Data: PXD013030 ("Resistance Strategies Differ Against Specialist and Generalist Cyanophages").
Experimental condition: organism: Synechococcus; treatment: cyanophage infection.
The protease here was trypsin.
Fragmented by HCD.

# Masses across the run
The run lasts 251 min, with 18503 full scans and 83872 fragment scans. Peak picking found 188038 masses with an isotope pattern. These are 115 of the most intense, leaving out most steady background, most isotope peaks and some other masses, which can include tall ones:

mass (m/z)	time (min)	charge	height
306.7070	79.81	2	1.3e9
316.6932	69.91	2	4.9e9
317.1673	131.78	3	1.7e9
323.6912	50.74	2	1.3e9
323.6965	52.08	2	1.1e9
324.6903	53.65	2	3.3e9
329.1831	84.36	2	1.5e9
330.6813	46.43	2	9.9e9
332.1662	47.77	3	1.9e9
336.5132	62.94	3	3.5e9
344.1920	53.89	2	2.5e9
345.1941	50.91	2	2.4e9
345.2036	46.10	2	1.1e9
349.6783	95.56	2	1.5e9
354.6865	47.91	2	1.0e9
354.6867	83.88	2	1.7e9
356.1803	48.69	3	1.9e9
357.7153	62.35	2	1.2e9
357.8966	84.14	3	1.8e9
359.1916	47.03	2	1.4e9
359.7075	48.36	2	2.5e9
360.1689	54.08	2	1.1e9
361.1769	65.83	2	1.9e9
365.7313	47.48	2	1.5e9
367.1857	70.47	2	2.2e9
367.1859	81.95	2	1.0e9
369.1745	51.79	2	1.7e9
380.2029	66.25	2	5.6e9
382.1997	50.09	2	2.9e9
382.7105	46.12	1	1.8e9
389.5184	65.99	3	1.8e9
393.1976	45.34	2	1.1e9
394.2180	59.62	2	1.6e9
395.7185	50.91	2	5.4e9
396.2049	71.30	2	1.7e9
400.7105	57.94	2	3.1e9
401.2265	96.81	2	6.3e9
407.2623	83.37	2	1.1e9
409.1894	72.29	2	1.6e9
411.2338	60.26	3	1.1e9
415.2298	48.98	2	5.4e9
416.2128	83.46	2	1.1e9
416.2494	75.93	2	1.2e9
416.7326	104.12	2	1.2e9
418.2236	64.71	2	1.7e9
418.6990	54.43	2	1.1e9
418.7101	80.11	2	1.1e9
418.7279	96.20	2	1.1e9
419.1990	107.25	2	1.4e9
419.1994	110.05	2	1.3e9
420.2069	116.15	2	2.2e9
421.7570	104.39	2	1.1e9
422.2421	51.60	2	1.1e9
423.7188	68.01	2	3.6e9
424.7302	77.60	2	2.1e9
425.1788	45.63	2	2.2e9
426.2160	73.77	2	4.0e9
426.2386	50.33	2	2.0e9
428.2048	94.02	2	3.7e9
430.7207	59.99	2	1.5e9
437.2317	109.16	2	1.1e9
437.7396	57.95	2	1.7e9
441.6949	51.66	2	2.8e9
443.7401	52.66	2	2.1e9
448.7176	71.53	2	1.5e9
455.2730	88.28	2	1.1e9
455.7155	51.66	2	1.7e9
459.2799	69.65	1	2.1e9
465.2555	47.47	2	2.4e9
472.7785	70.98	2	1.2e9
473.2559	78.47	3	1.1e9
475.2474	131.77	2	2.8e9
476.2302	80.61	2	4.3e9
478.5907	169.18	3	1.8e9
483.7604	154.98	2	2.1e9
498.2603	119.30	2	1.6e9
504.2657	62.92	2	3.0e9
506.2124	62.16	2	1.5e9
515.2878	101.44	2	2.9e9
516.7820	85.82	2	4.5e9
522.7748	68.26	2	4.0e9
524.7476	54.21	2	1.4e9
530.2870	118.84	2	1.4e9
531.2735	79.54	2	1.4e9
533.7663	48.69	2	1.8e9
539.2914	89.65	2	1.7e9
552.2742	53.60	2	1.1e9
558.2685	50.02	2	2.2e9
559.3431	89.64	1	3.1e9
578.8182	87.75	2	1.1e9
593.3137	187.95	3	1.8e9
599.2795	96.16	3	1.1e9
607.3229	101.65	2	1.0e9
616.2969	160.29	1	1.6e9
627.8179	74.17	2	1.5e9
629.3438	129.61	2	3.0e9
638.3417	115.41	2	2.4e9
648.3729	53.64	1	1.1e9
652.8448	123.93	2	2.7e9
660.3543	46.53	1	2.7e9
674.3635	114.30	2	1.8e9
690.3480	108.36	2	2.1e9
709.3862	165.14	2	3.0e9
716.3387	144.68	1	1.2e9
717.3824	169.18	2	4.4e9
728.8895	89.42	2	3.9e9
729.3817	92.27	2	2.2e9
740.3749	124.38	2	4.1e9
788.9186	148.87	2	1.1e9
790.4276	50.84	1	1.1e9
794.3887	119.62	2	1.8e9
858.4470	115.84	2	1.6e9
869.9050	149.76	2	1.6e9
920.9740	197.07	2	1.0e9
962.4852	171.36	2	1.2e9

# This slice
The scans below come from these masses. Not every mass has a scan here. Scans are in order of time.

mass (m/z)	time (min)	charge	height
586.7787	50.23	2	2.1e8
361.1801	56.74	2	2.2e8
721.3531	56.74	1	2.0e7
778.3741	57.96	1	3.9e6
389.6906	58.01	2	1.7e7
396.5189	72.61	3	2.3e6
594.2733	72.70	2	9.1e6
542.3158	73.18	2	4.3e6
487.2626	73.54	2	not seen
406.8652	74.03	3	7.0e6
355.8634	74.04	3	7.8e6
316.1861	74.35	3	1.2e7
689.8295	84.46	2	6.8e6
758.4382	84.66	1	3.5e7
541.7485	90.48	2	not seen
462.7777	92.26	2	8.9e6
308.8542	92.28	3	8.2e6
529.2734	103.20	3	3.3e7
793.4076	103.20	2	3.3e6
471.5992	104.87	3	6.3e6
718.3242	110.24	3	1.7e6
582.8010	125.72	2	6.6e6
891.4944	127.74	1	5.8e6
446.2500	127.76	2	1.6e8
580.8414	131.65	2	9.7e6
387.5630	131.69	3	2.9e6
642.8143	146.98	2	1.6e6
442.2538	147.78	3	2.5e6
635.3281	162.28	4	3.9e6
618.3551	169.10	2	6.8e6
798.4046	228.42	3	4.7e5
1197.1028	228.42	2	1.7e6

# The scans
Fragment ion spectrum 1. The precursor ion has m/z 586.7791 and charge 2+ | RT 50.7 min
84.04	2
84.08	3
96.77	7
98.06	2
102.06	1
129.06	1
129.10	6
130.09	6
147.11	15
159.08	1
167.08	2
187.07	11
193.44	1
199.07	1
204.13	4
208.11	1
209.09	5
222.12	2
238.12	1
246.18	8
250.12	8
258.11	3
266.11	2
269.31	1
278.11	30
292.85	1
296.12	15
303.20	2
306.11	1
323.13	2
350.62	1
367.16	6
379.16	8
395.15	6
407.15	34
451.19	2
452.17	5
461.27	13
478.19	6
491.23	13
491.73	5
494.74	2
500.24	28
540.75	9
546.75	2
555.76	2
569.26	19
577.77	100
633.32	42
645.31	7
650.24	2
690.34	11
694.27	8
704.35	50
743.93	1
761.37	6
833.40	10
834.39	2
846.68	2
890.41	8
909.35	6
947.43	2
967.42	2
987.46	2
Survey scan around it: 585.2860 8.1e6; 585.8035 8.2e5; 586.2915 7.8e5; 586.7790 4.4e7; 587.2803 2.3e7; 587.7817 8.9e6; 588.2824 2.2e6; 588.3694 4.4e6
Fragment matches: 84.04 -> imm(E-H2O), 84.08 -> imm(K-NH3), 102.06 -> imm(E), 129.06 -> int. AG, 129.10 -> y1-H2O, 130.09 -> y1-NH3, 147.11 -> y1, 159.08 -> int. GE-CO, 187.07 -> int. GE, 246.18 -> y2, 258.11 -> int. GEA, 266.11 -> b2-NH3, 323.13 -> b3-NH3, 451.19 -> b4-H2O, 452.17 -> b4-NH3, 461.27 -> y4, 577.77 -> parent-H2O^2, 633.32 -> y6, 694.27 -> b7-H2O, 704.35 -> y7, 833.40 -> y8
Match: (cam)-QPGEAGDSQVK, 40% / QPGE(cam)AGDSQVK, 35%
Same sequence; the site is what is uncertain.

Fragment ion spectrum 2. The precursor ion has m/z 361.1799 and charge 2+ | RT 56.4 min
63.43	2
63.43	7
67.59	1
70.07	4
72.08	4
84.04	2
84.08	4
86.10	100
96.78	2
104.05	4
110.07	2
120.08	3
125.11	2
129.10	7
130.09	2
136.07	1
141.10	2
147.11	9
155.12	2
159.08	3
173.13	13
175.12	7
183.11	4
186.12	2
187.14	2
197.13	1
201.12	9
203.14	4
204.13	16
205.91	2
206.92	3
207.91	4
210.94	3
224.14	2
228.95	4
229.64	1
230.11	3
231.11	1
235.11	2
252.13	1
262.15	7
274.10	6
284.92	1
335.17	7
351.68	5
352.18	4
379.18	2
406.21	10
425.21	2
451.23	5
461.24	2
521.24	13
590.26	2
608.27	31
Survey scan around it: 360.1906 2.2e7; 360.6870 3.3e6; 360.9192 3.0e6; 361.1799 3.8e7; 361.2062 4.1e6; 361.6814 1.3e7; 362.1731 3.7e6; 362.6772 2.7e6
Fragment matches: 84.08 -> imm(K-NH3), 86.10 -> imm(L/I), 104.05 -> imm(M), 129.10 -> y1-H2O, 130.09 -> y1-NH3, 147.11 -> y1, 173.13 -> a2, 183.11 -> b2-H2O, 186.12 -> y2-H2O, 201.12 -> b2, 204.13 -> y2, 274.10 -> int. SDA, 335.17 -> y3, 352.18 -> parent-H2O^2, 406.21 -> y4, 521.24 -> y5, 590.26 -> y6-H2O, 608.27 -> y6
Match: LSDAMGK, 99%

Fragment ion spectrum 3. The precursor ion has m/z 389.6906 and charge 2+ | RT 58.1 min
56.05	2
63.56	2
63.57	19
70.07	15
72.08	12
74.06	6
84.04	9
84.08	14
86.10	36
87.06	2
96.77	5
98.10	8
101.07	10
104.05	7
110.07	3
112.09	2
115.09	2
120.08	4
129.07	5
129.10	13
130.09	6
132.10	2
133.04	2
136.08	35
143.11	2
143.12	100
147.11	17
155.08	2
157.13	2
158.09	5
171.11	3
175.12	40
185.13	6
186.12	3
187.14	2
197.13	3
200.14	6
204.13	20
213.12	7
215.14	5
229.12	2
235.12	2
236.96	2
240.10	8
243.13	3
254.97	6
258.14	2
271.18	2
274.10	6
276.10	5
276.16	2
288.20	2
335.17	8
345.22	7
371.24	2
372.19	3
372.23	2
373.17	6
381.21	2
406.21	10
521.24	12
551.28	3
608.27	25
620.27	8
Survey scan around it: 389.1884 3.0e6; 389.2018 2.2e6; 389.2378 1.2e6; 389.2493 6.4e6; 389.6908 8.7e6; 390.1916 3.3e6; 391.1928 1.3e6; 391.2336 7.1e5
Against scan 2, the neutral mass is about 57.02 Da heavier. The peaks in common include scan 2's y1, y2, y3, y4, y5 and y6. Moved by the same mass: scan 2's b2 to 258.14.
Fragment matches: 84.08 -> imm(K-NH3), 86.10 -> imm(L/I), 104.05 -> imm(M), 129.10 -> y1-H2O, 130.09 -> y1-NH3, 143.12 -> a1, 147.11 -> y1, 171.11 -> b1, 186.12 -> y2-H2O, 204.13 -> y2, 258.14 -> b2, 274.10 -> int. SDA, 335.17 -> y3, 373.17 -> b3, 406.21 -> y4, 521.24 -> y5, 608.27 -> y6
Match: (cam)-LSDAMGK, 85%

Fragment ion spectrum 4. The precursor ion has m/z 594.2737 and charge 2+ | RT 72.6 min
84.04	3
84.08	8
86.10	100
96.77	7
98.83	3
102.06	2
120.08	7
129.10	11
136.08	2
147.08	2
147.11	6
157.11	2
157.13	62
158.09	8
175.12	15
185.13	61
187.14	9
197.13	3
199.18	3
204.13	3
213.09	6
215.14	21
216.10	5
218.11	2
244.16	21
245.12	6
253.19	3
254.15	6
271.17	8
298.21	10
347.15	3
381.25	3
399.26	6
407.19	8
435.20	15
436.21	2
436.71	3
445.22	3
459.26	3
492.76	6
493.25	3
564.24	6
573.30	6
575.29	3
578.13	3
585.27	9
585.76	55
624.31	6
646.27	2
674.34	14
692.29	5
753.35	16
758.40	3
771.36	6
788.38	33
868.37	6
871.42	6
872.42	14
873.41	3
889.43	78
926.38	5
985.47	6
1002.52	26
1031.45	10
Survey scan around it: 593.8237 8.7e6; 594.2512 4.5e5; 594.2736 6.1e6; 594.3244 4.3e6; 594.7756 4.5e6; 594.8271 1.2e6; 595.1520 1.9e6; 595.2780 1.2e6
Fragment matches: 84.04 -> imm(E-H2O), 102.06 -> imm(E), 120.08 -> imm(F), 136.08 -> imm(Y), 157.11 -> y1-H2O, 158.09 -> y1-NH3, 175.12 -> y1, 245.12 -> y2-NH3, 435.20 -> b3, 564.24 -> b4, 585.27 -> parent-H2O^2, 585.76 -> parent-NH3^2, 624.31 -> y5, 692.29 -> b5, 753.35 -> y6, 868.37 -> y7, 1031.45 -> y8
Match: RYDEQFSSR, 99%

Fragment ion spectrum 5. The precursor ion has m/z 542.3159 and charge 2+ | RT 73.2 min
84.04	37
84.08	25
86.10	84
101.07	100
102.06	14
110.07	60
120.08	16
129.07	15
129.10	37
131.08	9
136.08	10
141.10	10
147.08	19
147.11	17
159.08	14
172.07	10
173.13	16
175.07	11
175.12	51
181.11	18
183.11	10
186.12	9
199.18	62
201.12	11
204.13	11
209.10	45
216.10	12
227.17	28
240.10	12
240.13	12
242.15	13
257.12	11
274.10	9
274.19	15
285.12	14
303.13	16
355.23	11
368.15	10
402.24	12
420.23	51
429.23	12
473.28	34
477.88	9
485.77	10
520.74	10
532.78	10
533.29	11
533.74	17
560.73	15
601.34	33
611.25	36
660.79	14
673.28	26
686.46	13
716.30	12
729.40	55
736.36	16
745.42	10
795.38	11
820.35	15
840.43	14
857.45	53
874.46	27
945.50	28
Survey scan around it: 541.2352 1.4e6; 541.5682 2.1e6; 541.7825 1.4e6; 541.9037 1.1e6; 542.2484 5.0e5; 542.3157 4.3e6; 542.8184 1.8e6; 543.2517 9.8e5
Fragment matches: 84.04 -> imm(Q-NH3), 86.10 -> imm(L/I), 101.07 -> imm(Q), 175.12 -> y1, 199.18 -> a2, 227.17 -> b2, 274.19 -> y2, 355.23 -> b3, 402.24 -> y3, 429.23 -> y7^2, 473.28 -> y4, 485.77 -> y8^2, 601.34 -> y5, 729.40 -> y6, 840.43 -> y7-NH3, 857.45 -> y7
Match: LLQQQAQVR, 99%

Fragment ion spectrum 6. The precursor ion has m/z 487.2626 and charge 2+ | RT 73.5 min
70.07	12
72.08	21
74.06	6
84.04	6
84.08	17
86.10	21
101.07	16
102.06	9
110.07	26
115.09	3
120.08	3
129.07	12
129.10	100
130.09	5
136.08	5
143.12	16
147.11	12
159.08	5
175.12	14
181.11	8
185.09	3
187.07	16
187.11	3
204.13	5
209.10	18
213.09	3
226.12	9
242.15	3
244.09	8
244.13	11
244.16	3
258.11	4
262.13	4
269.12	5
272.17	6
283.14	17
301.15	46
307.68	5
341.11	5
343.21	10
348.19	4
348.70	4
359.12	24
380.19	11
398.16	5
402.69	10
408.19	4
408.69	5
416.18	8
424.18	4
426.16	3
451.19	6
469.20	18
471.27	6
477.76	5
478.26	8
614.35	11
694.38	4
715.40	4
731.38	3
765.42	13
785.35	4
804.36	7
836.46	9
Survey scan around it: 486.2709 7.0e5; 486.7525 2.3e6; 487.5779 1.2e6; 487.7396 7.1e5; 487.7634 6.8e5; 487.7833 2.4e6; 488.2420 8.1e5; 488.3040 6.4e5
Fragment matches: 74.06 -> imm(T), 86.10 -> imm(L/I), 110.07 -> imm(H), 120.08 -> imm(F), 175.12 -> y1, 181.11 -> a2, 209.10 -> b2, 262.13 -> b3-H2O, 478.26 -> parent-H2O^2, 694.38 -> y6, 765.42 -> y7, 836.46 -> y8
Match: HAAFLATSR, 99%

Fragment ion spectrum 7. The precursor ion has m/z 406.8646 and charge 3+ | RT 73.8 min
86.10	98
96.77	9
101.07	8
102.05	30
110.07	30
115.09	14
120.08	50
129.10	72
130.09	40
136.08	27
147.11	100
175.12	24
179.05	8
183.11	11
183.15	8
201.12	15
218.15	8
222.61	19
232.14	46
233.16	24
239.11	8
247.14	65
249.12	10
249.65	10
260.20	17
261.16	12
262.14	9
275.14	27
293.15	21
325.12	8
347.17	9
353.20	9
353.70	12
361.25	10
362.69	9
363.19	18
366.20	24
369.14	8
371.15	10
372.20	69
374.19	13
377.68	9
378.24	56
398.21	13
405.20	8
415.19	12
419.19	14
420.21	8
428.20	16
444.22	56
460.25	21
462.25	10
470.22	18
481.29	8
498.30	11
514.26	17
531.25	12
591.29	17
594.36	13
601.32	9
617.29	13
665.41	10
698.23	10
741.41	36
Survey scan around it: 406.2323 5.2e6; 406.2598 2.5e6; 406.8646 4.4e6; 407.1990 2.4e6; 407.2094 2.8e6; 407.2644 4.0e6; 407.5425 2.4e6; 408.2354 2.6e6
Fragment matches: 120.08 -> imm(F), 175.12 -> y1, 222.61 -> b4^2, 232.14 -> y2, 347.17 -> y3, 428.20 -> b8-NH3^2, 444.22 -> b4, 531.25 -> b5
Match: SGNK(cam)SPFPDGR, 35% / (cam)-SGNKSPFPDGR, 35%
Same sequence; the site is what is uncertain.

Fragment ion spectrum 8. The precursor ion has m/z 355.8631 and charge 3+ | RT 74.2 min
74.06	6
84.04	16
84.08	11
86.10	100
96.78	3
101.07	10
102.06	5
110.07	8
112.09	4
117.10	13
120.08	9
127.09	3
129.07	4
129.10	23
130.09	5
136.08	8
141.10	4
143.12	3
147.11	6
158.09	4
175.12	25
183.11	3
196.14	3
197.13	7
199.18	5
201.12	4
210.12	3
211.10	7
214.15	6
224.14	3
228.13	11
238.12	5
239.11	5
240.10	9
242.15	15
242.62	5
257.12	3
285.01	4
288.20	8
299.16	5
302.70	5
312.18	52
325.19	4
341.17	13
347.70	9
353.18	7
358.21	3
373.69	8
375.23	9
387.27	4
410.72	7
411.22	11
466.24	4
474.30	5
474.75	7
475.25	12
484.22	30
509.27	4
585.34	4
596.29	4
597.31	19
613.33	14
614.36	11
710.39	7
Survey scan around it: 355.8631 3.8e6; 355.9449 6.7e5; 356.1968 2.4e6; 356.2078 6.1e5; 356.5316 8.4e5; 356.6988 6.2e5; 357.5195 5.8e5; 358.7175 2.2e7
Fragment matches: 84.04 -> imm(Q-NH3), 86.10 -> imm(L/I), 101.07 -> imm(Q), 110.07 -> imm(H), 112.09 -> imm(R-NH3), 158.09 -> y1-NH3, 175.12 -> y1, 210.12 -> b2-H2O, 211.10 -> b2-NH3, 214.15 -> int. QL-CO, 228.13 -> b2, 242.15 -> int. QL, 242.62 -> y4^2, 257.12 -> int. QQ, 299.16 -> y5^2, 312.18 -> y2, 410.72 -> y7-H2O^2, 411.22 -> y7-NH3^2, 474.75 -> y8-H2O^2, 475.25 -> y8-NH3^2, 484.22 -> y4, 597.31 -> y5, 710.39 -> y6
Match: VQQLLGDHR, 99%

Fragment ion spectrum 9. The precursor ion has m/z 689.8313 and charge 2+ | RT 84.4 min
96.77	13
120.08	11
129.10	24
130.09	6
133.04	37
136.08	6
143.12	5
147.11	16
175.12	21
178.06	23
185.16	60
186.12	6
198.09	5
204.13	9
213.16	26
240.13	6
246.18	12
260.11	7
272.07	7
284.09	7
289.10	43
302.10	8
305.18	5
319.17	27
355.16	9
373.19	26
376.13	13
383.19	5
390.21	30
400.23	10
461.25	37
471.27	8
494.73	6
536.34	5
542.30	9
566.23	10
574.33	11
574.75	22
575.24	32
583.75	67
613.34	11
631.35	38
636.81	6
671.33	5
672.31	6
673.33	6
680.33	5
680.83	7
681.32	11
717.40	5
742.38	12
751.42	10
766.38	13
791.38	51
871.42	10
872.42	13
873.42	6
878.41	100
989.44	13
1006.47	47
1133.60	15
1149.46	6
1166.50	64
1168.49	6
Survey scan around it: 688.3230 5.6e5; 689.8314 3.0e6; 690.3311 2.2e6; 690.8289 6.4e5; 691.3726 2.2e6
Fragment matches: 133.04 -> imm(C(cam)), 175.12 -> y1, 185.16 -> a2, 213.16 -> b2, 260.11 -> int. VC(cam), 289.10 -> int. C(cam)Q, 319.17 -> y3, 373.19 -> b3, 376.13 -> int. C(cam)QS, 390.21 -> y4, 461.25 -> y5, 494.73 -> y10-H2O^2, 574.33 -> y6, 574.75 -> y11-H2O^2, 575.24 -> y11-NH3^2, 583.75 -> y11^2, 613.34 -> y7-H2O, 631.35 -> y7, 791.38 -> y8, 878.41 -> y9, 989.44 -> b9, 1006.47 -> y10, 1166.50 -> y11
Match: LVC(cam)QSC(cam)GLAAGSR, 99%

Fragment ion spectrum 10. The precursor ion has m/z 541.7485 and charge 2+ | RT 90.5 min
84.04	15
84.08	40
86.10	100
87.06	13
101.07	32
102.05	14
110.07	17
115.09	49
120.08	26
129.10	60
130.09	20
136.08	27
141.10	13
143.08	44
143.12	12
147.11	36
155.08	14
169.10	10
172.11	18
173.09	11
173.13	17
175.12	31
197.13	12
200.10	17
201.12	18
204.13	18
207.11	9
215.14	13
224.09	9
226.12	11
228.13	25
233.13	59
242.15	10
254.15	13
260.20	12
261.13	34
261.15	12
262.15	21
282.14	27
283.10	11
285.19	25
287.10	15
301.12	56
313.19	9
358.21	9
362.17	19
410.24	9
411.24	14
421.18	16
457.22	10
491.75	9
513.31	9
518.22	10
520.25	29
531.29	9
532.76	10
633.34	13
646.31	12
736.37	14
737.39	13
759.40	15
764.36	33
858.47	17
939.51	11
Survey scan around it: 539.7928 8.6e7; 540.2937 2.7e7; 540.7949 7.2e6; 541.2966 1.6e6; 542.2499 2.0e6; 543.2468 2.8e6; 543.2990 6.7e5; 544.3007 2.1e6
Fragment matches: 84.08 -> imm(K-NH3), 86.10 -> imm(L/I), 87.06 -> imm(N), 129.10 -> y1-H2O, 130.09 -> y1-NH3, 136.08 -> imm(Y), 147.11 -> y1, 261.15 -> y2, 287.10 -> b3, 421.18 -> y3, 520.25 -> y4, 633.34 -> y5
Match: N(deam)GNYIVC(cam)NK, 85% / NGN(deam)YIVC(cam)NK, 5%
Same sequence; the site is what is uncertain.

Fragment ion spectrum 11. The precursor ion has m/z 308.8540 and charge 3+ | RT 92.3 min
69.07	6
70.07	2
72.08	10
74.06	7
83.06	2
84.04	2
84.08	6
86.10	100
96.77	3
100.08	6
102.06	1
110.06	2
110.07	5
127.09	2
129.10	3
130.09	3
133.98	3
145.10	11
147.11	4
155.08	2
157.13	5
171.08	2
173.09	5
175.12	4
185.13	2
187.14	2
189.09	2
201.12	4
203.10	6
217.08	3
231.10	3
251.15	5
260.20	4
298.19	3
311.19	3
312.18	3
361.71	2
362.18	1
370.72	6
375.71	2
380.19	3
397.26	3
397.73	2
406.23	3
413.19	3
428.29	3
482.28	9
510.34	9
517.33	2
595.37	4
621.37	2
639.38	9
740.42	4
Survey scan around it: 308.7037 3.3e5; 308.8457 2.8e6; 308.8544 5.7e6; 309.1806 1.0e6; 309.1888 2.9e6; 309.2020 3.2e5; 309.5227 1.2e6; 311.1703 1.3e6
Fragment matches: 74.06 -> y1^2, 84.04 -> imm(E-H2O), 84.08 -> imm(K-NH3), 86.10 -> imm(L/I), 102.06 -> imm(E), 110.07 -> imm(H), 129.10 -> y1-H2O, 130.09 -> y1-NH3, 145.10 -> int. AT-CO, 147.11 -> y1, 155.08 -> int. AT-H2O, 157.13 -> a2, 173.09 -> int. AT, 185.13 -> b2, 203.10 -> int. TE-CO, 231.10 -> int. TE, 251.15 -> int. LH, 260.20 -> y2, 311.19 -> y5-H2O^2, 361.71 -> y6-H2O^2, 362.18 -> int. ELH-H2O, 370.72 -> y6^2, 380.19 -> int. ELH, 406.23 -> y7^2, 510.34 -> y4, 621.37 -> y5-H2O, 639.38 -> y5, 740.42 -> y6
Match: IATELHLK, 99%

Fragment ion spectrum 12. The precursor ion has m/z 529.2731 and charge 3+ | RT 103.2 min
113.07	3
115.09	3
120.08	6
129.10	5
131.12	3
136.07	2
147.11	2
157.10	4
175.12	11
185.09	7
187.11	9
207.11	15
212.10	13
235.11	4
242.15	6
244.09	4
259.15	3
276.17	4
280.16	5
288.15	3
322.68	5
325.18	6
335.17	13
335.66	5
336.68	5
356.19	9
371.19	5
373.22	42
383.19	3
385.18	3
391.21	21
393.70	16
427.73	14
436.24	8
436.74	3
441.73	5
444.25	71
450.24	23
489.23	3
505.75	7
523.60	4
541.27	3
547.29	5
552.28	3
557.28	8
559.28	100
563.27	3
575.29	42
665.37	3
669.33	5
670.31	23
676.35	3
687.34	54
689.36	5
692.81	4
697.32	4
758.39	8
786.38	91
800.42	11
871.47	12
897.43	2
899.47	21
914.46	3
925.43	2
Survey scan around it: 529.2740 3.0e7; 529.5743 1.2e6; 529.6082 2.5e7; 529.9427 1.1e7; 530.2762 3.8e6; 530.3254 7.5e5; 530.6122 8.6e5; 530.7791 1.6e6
Fragment matches: 120.08 -> imm(F), 157.10 -> int. PS-CO, 175.12 -> y1, 185.09 -> int. PS, 187.11 -> y3^2, 207.11 -> a2, 212.10 -> int. PN, 235.11 -> b2, 242.15 -> int. LQ, 244.09 -> int. QD, 276.17 -> y2, 288.15 -> b5^2, 325.18 -> int. PNL, 335.17 -> y6-H2O^2, 335.66 -> y6-NH3^2, 336.68 -> b6^2, 356.19 -> y3-NH3, 373.22 -> y3, 385.18 -> b7-NH3^2, 391.21 -> b3, 393.70 -> b7^2, 441.73 -> b8-NH3^2, 444.25 -> y4, 450.24 -> b8^2, 505.75 -> b9-NH3^2, 523.60 -> parent-NH3^3, 541.27 -> y5-H2O, 547.29 -> a5, 557.28 -> b5-H2O, 559.28 -> y5, 563.27 -> b10-NH3^2, 575.29 -> b5, 669.33 -> y6-H2O, 670.31 -> y6-NH3, 676.35 -> y12^2, 687.34 -> y6, 758.39 -> a7, 786.38 -> b7, 800.42 -> y7, 871.47 -> a8, 897.43 -> y8-NH3, 899.47 -> b8, 914.46 -> y8
Match: SFRPSPNLQDAPTR, 99%

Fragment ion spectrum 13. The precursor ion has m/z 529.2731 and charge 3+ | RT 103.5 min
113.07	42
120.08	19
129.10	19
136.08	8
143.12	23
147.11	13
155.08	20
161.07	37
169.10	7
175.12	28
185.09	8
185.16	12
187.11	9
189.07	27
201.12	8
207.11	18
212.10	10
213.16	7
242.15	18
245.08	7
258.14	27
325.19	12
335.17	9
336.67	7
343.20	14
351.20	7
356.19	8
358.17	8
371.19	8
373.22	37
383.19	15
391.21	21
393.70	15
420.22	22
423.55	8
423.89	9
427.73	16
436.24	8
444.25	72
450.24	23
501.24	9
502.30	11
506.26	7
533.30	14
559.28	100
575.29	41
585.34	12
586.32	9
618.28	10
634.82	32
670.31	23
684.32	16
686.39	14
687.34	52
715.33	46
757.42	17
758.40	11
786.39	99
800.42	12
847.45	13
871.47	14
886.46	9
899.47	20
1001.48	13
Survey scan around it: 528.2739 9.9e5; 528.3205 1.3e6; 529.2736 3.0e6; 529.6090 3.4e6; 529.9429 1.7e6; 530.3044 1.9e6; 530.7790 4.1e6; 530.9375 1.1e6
The same precursor as scan 12 and at about the same time. The peaks in common include scan 12's b8^2, y1, y3, y3^2, y4, y5, y6 and y7.
Fragment matches: 120.08 -> imm(F), 169.10 -> int. AP, 175.12 -> y1, 185.09 -> int. PS, 187.11 -> y3^2, 207.11 -> a2, 212.10 -> int. PN, 242.15 -> int. LQ, 325.19 -> int. PNL, 335.17 -> y6-H2O^2, 336.67 -> b6^2, 356.19 -> y3-NH3, 373.22 -> y3, 391.21 -> b3, 393.70 -> b7^2, 444.25 -> y4, 450.24 -> b8^2, 506.26 -> y9^2, 559.28 -> y5, 575.29 -> b5, 670.31 -> y6-NH3, 687.34 -> y6, 786.39 -> b7, 800.42 -> y7, 871.47 -> a8, 899.47 -> b8
Match: SFRPSPNLQDAPTR, 99%

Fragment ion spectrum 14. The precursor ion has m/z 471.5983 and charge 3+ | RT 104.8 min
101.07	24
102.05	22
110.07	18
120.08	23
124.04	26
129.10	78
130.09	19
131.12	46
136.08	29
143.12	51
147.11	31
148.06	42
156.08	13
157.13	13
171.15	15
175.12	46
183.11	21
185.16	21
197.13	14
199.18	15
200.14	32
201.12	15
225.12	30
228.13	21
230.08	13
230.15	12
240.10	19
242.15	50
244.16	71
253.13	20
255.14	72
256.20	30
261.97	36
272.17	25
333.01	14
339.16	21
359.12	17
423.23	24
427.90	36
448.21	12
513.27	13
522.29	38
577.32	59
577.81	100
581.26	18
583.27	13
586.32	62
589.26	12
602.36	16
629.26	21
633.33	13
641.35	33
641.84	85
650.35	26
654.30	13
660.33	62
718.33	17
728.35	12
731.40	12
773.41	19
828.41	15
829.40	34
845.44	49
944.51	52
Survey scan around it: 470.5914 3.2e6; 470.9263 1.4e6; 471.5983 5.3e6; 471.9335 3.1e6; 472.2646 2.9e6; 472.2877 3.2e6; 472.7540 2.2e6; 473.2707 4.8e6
Fragment matches: 101.07 -> imm(Q), 102.05 -> imm(E), 129.10 -> y1-H2O, 130.09 -> y1-NH3, 147.11 -> y1, 225.12 -> b2-NH3, 242.15 -> b2, 423.23 -> y7^2, 522.29 -> y9^2, 577.32 -> y10-H2O^2, 577.81 -> y10-NH3^2, 586.32 -> y10^2, 602.36 -> y5, 641.35 -> y11-H2O^2, 641.84 -> y11-NH3^2, 650.35 -> y11^2, 731.40 -> y6, 828.41 -> y7-NH3, 845.44 -> y7, 944.51 -> y8
Match: IQQVVNELRGEK, 99%

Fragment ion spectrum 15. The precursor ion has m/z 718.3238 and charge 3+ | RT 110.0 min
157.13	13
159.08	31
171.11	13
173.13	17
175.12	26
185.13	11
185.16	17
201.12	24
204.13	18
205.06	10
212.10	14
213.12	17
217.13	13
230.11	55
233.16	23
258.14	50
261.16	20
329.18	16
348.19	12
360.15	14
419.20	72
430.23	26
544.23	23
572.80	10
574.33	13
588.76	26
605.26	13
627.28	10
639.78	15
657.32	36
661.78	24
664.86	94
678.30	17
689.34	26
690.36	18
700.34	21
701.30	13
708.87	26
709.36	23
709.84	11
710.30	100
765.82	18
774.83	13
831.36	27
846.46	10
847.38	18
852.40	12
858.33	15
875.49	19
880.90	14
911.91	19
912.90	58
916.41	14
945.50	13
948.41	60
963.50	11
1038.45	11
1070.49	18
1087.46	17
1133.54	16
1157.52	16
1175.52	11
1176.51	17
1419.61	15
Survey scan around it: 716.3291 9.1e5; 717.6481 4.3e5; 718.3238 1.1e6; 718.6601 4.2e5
Fragment matches: 159.08 -> b2, 258.14 -> b3, 329.18 -> b4, 348.19 -> int. AYL, 661.78 -> y12^2, 678.30 -> y13-CH4SO^2, 701.30 -> y13-H2O^2, 710.30 -> y13^2, 765.82 -> y14-H2O^2, 774.83 -> y14^2, 831.36 -> y15^2, 880.90 -> y16-CH4SO^2, 912.90 -> y16^2, 916.41 -> y17-CH4SO^2, 948.41 -> y17^2, 1038.45 -> y10, 1419.61 -> y13
Match: SAVAYLEPHM(ox)ETAEGESTSK, 90%

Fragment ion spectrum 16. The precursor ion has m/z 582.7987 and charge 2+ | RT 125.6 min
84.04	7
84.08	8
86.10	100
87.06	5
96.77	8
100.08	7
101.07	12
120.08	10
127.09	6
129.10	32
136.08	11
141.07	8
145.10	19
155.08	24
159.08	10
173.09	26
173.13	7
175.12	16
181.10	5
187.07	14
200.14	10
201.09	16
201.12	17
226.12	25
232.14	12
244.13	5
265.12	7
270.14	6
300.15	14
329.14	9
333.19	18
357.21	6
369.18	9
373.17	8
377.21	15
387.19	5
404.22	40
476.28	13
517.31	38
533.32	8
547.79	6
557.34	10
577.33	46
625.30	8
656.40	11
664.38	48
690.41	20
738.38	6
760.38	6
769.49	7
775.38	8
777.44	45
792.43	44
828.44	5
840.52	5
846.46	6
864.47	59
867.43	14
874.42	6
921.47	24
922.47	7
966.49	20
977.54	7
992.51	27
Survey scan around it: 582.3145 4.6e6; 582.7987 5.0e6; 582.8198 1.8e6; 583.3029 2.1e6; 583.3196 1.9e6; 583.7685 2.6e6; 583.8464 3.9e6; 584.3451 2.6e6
Fragment matches: 84.04 -> imm(E-H2O), 86.10 -> imm(L/I), 101.07 -> imm(Q), 120.08 -> imm(F), 141.07 -> int. TG-H2O, 145.10 -> a2, 155.08 -> b2-H2O, 159.08 -> int. TG, 173.09 -> b2, 175.12 -> y1, 201.09 -> int. AE, 226.12 -> b3-H2O, 232.14 -> y2, 244.13 -> b3, 329.14 -> int. AEQ, 333.19 -> y3, 373.17 -> b4, 404.22 -> y4, 517.31 -> y5, 664.38 -> y6, 792.43 -> y7, 921.47 -> y8, 992.51 -> y9
Match: ATAEQFLATGR, 90%
Likely interfering peptide: ADLSSLTVTTR/2 at m/z 582.31, with 187.07 -> b2, 300.15 -> b3, 377.21 -> y3, 387.19 -> b4, 476.28 -> y4, 577.33 -> y5, 690.41 -> y6, 777.44 -> y7, 864.47 -> y8

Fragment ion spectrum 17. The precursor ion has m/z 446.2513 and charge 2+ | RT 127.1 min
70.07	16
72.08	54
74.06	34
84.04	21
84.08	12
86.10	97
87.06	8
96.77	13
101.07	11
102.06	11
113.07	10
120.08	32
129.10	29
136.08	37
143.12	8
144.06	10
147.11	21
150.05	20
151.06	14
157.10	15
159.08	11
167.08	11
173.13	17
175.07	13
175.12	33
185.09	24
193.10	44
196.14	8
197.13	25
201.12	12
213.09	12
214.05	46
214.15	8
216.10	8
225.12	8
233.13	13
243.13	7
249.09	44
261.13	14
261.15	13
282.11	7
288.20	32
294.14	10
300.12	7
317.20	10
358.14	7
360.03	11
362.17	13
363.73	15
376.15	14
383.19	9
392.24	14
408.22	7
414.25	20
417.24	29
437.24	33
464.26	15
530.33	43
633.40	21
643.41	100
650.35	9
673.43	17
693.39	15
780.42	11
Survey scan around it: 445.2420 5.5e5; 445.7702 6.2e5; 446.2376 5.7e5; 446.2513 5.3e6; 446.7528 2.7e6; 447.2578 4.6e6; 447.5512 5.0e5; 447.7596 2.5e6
Fragment matches: 74.06 -> a1, 84.04 -> imm(E-H2O), 86.10 -> imm(L/I), 102.06 -> imm(E), 175.12 -> y1, 185.09 -> b2-CH4SO, 249.09 -> b2, 288.20 -> y2, 362.17 -> b3, 414.25 -> parent-CH4SO^2, 417.24 -> y3, 437.24 -> parent-H2O^2, 530.33 -> y4, 643.41 -> y5
Match: TM(ox)LLEIR, 99%

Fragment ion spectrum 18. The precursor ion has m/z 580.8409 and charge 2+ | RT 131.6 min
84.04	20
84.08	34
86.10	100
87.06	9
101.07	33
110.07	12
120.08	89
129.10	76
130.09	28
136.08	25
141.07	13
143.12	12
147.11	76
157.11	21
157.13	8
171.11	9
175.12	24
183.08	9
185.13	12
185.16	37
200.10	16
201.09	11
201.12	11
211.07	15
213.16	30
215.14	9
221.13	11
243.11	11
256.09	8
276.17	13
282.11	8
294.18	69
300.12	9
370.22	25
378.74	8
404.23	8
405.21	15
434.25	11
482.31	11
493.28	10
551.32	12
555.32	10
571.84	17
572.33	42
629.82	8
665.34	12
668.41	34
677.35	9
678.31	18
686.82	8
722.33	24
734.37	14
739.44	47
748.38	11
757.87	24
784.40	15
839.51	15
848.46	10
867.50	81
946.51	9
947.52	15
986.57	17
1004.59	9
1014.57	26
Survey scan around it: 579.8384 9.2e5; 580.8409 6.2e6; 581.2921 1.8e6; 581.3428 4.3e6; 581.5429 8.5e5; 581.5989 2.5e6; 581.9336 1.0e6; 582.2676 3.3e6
Fragment matches: 84.04 -> imm(Q-NH3), 84.08 -> imm(K-NH3), 86.10 -> imm(L/I), 101.07 -> imm(Q), 120.08 -> imm(F), 129.10 -> y1-H2O, 130.09 -> y1-NH3, 147.11 -> y1, 157.13 -> int. LA-CO, 185.13 -> int. LA, 200.10 -> int. AQ, 201.12 -> int. SL, 276.17 -> y2-H2O, 294.18 -> y2, 370.22 -> b7^2, 404.23 -> y3-H2O, 405.21 -> y3-NH3, 434.25 -> b8^2, 493.28 -> y4, 555.32 -> b5, 571.84 -> parent-H2O^2, 572.33 -> parent-NH3^2, 668.41 -> b6, 739.44 -> b7, 839.51 -> a8, 867.50 -> b8, 986.57 -> a9, 1014.57 -> b9
Match: RPTSLLAQFK, 99%

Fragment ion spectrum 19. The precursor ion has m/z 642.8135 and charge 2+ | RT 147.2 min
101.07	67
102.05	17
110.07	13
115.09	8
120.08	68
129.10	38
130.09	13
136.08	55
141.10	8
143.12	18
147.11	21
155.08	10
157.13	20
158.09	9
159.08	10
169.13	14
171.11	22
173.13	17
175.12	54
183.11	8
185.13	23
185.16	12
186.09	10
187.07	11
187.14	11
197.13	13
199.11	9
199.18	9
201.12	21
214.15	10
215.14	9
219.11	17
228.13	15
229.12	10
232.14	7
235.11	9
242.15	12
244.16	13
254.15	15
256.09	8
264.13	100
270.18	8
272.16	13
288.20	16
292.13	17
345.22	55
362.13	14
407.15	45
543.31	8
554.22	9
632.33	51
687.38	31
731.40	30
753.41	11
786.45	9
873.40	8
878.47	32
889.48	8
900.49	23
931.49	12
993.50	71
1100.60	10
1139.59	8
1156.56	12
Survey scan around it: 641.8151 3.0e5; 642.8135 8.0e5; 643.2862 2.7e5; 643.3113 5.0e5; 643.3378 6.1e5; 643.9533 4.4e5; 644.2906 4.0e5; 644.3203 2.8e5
Fragment matches: 101.07 -> a1, 102.05 -> imm(E), 120.08 -> imm(F), 136.08 -> imm(Y), 158.09 -> y1-NH3, 175.12 -> y1, 264.13 -> a2, 288.20 -> y2, 292.13 -> b2, 407.15 -> b3, 554.22 -> b4, 632.33 -> y5, 731.40 -> y6, 878.47 -> y7, 993.50 -> y8, 1156.56 -> y9
Match: (cam)-AYDFVSQEIR, 85%

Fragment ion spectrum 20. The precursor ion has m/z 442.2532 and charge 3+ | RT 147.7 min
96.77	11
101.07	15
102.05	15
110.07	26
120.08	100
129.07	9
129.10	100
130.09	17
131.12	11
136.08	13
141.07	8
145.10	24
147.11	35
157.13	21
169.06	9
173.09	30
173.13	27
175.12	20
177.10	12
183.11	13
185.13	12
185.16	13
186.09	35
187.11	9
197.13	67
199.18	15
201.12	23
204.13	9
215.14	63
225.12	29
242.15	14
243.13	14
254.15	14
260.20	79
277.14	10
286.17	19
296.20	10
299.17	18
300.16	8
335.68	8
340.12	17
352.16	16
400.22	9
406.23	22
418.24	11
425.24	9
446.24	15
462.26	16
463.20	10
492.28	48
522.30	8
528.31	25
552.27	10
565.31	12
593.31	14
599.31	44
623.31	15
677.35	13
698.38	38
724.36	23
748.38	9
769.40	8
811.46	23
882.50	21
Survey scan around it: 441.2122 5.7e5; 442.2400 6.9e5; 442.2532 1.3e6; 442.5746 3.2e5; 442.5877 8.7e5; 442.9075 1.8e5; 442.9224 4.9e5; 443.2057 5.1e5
Fragment matches: 102.05 -> a1, 110.07 -> imm(H), 129.10 -> y1-H2O, 130.09 -> y1-NH3, 147.11 -> y1, 215.14 -> a2, 225.12 -> b2-H2O, 243.13 -> b2, 260.20 -> y2, 286.17 -> int. TAL, 300.16 -> y5^2, 340.12 -> int. HSD, 406.23 -> y7^2, 425.24 -> b4-H2O, 462.26 -> y4, 492.28 -> y9^2, 599.31 -> y5, 698.38 -> y6, 811.46 -> y7, 882.50 -> y8
Match: ELVTALVHSDLK, 99%

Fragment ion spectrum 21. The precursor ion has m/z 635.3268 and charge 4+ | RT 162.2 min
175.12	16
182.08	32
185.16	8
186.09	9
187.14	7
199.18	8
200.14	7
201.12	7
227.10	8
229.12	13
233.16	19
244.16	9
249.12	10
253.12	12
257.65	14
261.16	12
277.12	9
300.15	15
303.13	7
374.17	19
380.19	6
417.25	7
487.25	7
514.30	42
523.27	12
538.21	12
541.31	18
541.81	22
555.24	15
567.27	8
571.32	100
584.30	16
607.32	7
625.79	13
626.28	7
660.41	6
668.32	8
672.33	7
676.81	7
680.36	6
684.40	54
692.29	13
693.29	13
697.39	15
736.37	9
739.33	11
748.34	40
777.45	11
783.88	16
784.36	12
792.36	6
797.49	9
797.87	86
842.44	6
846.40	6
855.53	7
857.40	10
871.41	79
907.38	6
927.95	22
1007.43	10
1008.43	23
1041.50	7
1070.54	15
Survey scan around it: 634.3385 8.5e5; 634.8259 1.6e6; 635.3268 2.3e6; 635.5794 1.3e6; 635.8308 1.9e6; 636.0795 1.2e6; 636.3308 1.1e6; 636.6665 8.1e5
Fragment matches: 175.12 -> y1, 201.12 -> int. VE-CO, 229.12 -> int. VE, 233.16 -> int. FL-CO, 257.65 -> y4^2, 261.16 -> int. FL, 303.13 -> int. SQS, 380.19 -> b3, 417.25 -> y3, 514.30 -> y4, 571.32 -> y5, 607.32 -> b5, 684.40 -> y6, 736.37 -> b6, 739.33 -> b13-H2O^2, 748.34 -> b13^2, 797.49 -> y7, 797.87 -> b14^2, 871.41 -> b15^2, 927.95 -> b16^2
Match: IEHQVEEDRSQSGVFLIGPLER, 99%

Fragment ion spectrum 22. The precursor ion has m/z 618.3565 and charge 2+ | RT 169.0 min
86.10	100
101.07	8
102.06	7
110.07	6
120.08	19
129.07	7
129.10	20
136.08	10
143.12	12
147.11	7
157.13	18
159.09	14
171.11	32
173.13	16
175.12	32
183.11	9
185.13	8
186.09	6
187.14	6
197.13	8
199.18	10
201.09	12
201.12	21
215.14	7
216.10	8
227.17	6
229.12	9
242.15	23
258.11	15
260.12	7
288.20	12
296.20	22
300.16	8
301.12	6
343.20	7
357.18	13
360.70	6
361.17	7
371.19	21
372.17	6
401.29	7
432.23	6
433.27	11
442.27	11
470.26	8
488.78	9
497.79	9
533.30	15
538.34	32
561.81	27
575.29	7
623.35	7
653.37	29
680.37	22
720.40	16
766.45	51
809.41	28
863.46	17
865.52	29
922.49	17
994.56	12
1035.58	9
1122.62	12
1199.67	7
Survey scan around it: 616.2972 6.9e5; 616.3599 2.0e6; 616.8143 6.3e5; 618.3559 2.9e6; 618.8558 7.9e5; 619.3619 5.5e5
Fragment matches: 86.10 -> imm(L/I), 101.07 -> int. GA-CO, 102.06 -> imm(E), 110.07 -> imm(H), 129.07 -> int. GA, 143.12 -> a2, 171.11 -> b2, 175.12 -> y1, 199.18 -> int. LL-CO, 201.09 -> int. AE, 201.12 -> int. EV-CO, 227.17 -> int. LL, 229.12 -> int. EV, 242.15 -> b3, 258.11 -> int. GAE, 288.20 -> y2, 300.16 -> int. AEV, 357.18 -> int. GAEV, 371.19 -> b4, 401.29 -> y3, 433.27 -> y7^2, 442.27 -> a5, 470.26 -> b5, 488.78 -> y8-H2O^2, 497.79 -> y8^2, 533.30 -> y9^2, 538.34 -> y4, 561.81 -> y10^2, 653.37 -> y5, 766.45 -> y6, 865.52 -> y7, 994.56 -> y8, 1122.62 -> y10
Match: LGAEVIDHLLR, 99%

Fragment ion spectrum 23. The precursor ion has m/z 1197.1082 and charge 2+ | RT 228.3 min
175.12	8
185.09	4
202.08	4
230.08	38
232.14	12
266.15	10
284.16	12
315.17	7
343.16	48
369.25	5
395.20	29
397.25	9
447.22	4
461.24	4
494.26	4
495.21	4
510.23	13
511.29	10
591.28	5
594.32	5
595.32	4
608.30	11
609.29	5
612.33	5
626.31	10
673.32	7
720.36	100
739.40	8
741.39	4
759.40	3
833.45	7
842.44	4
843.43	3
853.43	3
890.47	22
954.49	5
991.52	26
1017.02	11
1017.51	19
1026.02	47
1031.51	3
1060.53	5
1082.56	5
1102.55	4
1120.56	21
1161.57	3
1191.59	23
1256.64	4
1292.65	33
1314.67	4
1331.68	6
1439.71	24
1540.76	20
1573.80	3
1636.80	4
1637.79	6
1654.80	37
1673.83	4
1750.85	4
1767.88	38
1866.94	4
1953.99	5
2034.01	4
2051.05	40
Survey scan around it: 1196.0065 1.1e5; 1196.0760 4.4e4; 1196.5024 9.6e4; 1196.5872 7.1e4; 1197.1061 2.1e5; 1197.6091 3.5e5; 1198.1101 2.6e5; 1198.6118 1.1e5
Fragment matches: 175.12 -> y1, 185.09 -> int. PS, 202.08 -> a2, 230.08 -> b2, 232.14 -> y2, 266.15 -> int. PSV-H2O, 284.16 -> int. PSV, 315.17 -> a3, 343.16 -> b3, 395.20 -> y3, 510.23 -> y4, 608.30 -> b6-H2O, 612.33 -> int. PSVLNT, 626.31 -> b6, 720.36 -> y6, 739.40 -> b7, 833.45 -> y7, 853.43 -> b8, 890.47 -> y8, 954.49 -> b9, 991.52 -> y9, 1017.02 -> y19-H2O^2, 1017.51 -> y19-NH3^2, 1026.02 -> y19^2, 1082.56 -> y20^2, 1102.55 -> y10-H2O, 1120.56 -> y10, 1191.59 -> y11, 1292.65 -> y12, 1439.71 -> y13, 1540.76 -> y14, 1636.80 -> y15-H2O, 1637.79 -> y15-H2O iso1, 1654.80 -> y15, 1673.83 -> b16, 1750.85 -> y16-NH3, 1767.88 -> y16, 1866.94 -> y17, 1953.99 -> y18, 2034.01 -> y19-NH3, 2051.05 -> y19
Match: NDIPSVLNTFTAETGLPIDYGR, 90%

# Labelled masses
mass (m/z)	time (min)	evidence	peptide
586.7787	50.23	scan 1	(cam)-QPGEAGDSQVK (only a guess)
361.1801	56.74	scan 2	LSDAMGK
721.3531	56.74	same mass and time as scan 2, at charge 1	LSDAMGK
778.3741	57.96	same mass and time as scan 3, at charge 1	(cam)-LSDAMGK
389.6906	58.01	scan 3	(cam)-LSDAMGK
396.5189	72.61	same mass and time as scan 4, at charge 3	RYDEQFSSR
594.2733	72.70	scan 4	RYDEQFSSR
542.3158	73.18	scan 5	LLQQQAQVR
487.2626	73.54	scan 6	HAAFLATSR
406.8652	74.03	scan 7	SGNK(cam)SPFPDGR (only a guess)
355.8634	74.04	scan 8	VQQLLGDHR
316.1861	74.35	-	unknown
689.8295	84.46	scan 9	LVC(cam)QSC(cam)GLAAGSR
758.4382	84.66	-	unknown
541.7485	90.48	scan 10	N(deam)GNYIVC(cam)NK (site uncertain)
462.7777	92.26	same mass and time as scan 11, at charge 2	IATELHLK
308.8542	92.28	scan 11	IATELHLK
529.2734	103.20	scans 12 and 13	SFRPSPNLQDAPTR
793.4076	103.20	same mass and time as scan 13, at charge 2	SFRPSPNLQDAPTR
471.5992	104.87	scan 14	IQQVVNELRGEK
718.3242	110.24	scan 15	SAVAYLEPHM(ox)ETAEGESTSK
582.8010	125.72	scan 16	ATAEQFLATGR
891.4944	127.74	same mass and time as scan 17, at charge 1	TM(ox)LLEIR
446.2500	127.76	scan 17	TM(ox)LLEIR
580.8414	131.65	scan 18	RPTSLLAQFK
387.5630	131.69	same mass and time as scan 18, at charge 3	RPTSLLAQFK
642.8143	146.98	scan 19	(cam)-AYDFVSQEIR
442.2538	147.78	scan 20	ELVTALVHSDLK
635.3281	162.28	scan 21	IEHQVEEDRSQSGVFLIGPLER
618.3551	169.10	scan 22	LGAEVIDHLLR
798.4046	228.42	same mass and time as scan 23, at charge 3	NDIPSVLNTFTAETGLPIDYGR
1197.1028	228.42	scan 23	NDIPSVLNTFTAETGLPIDYGR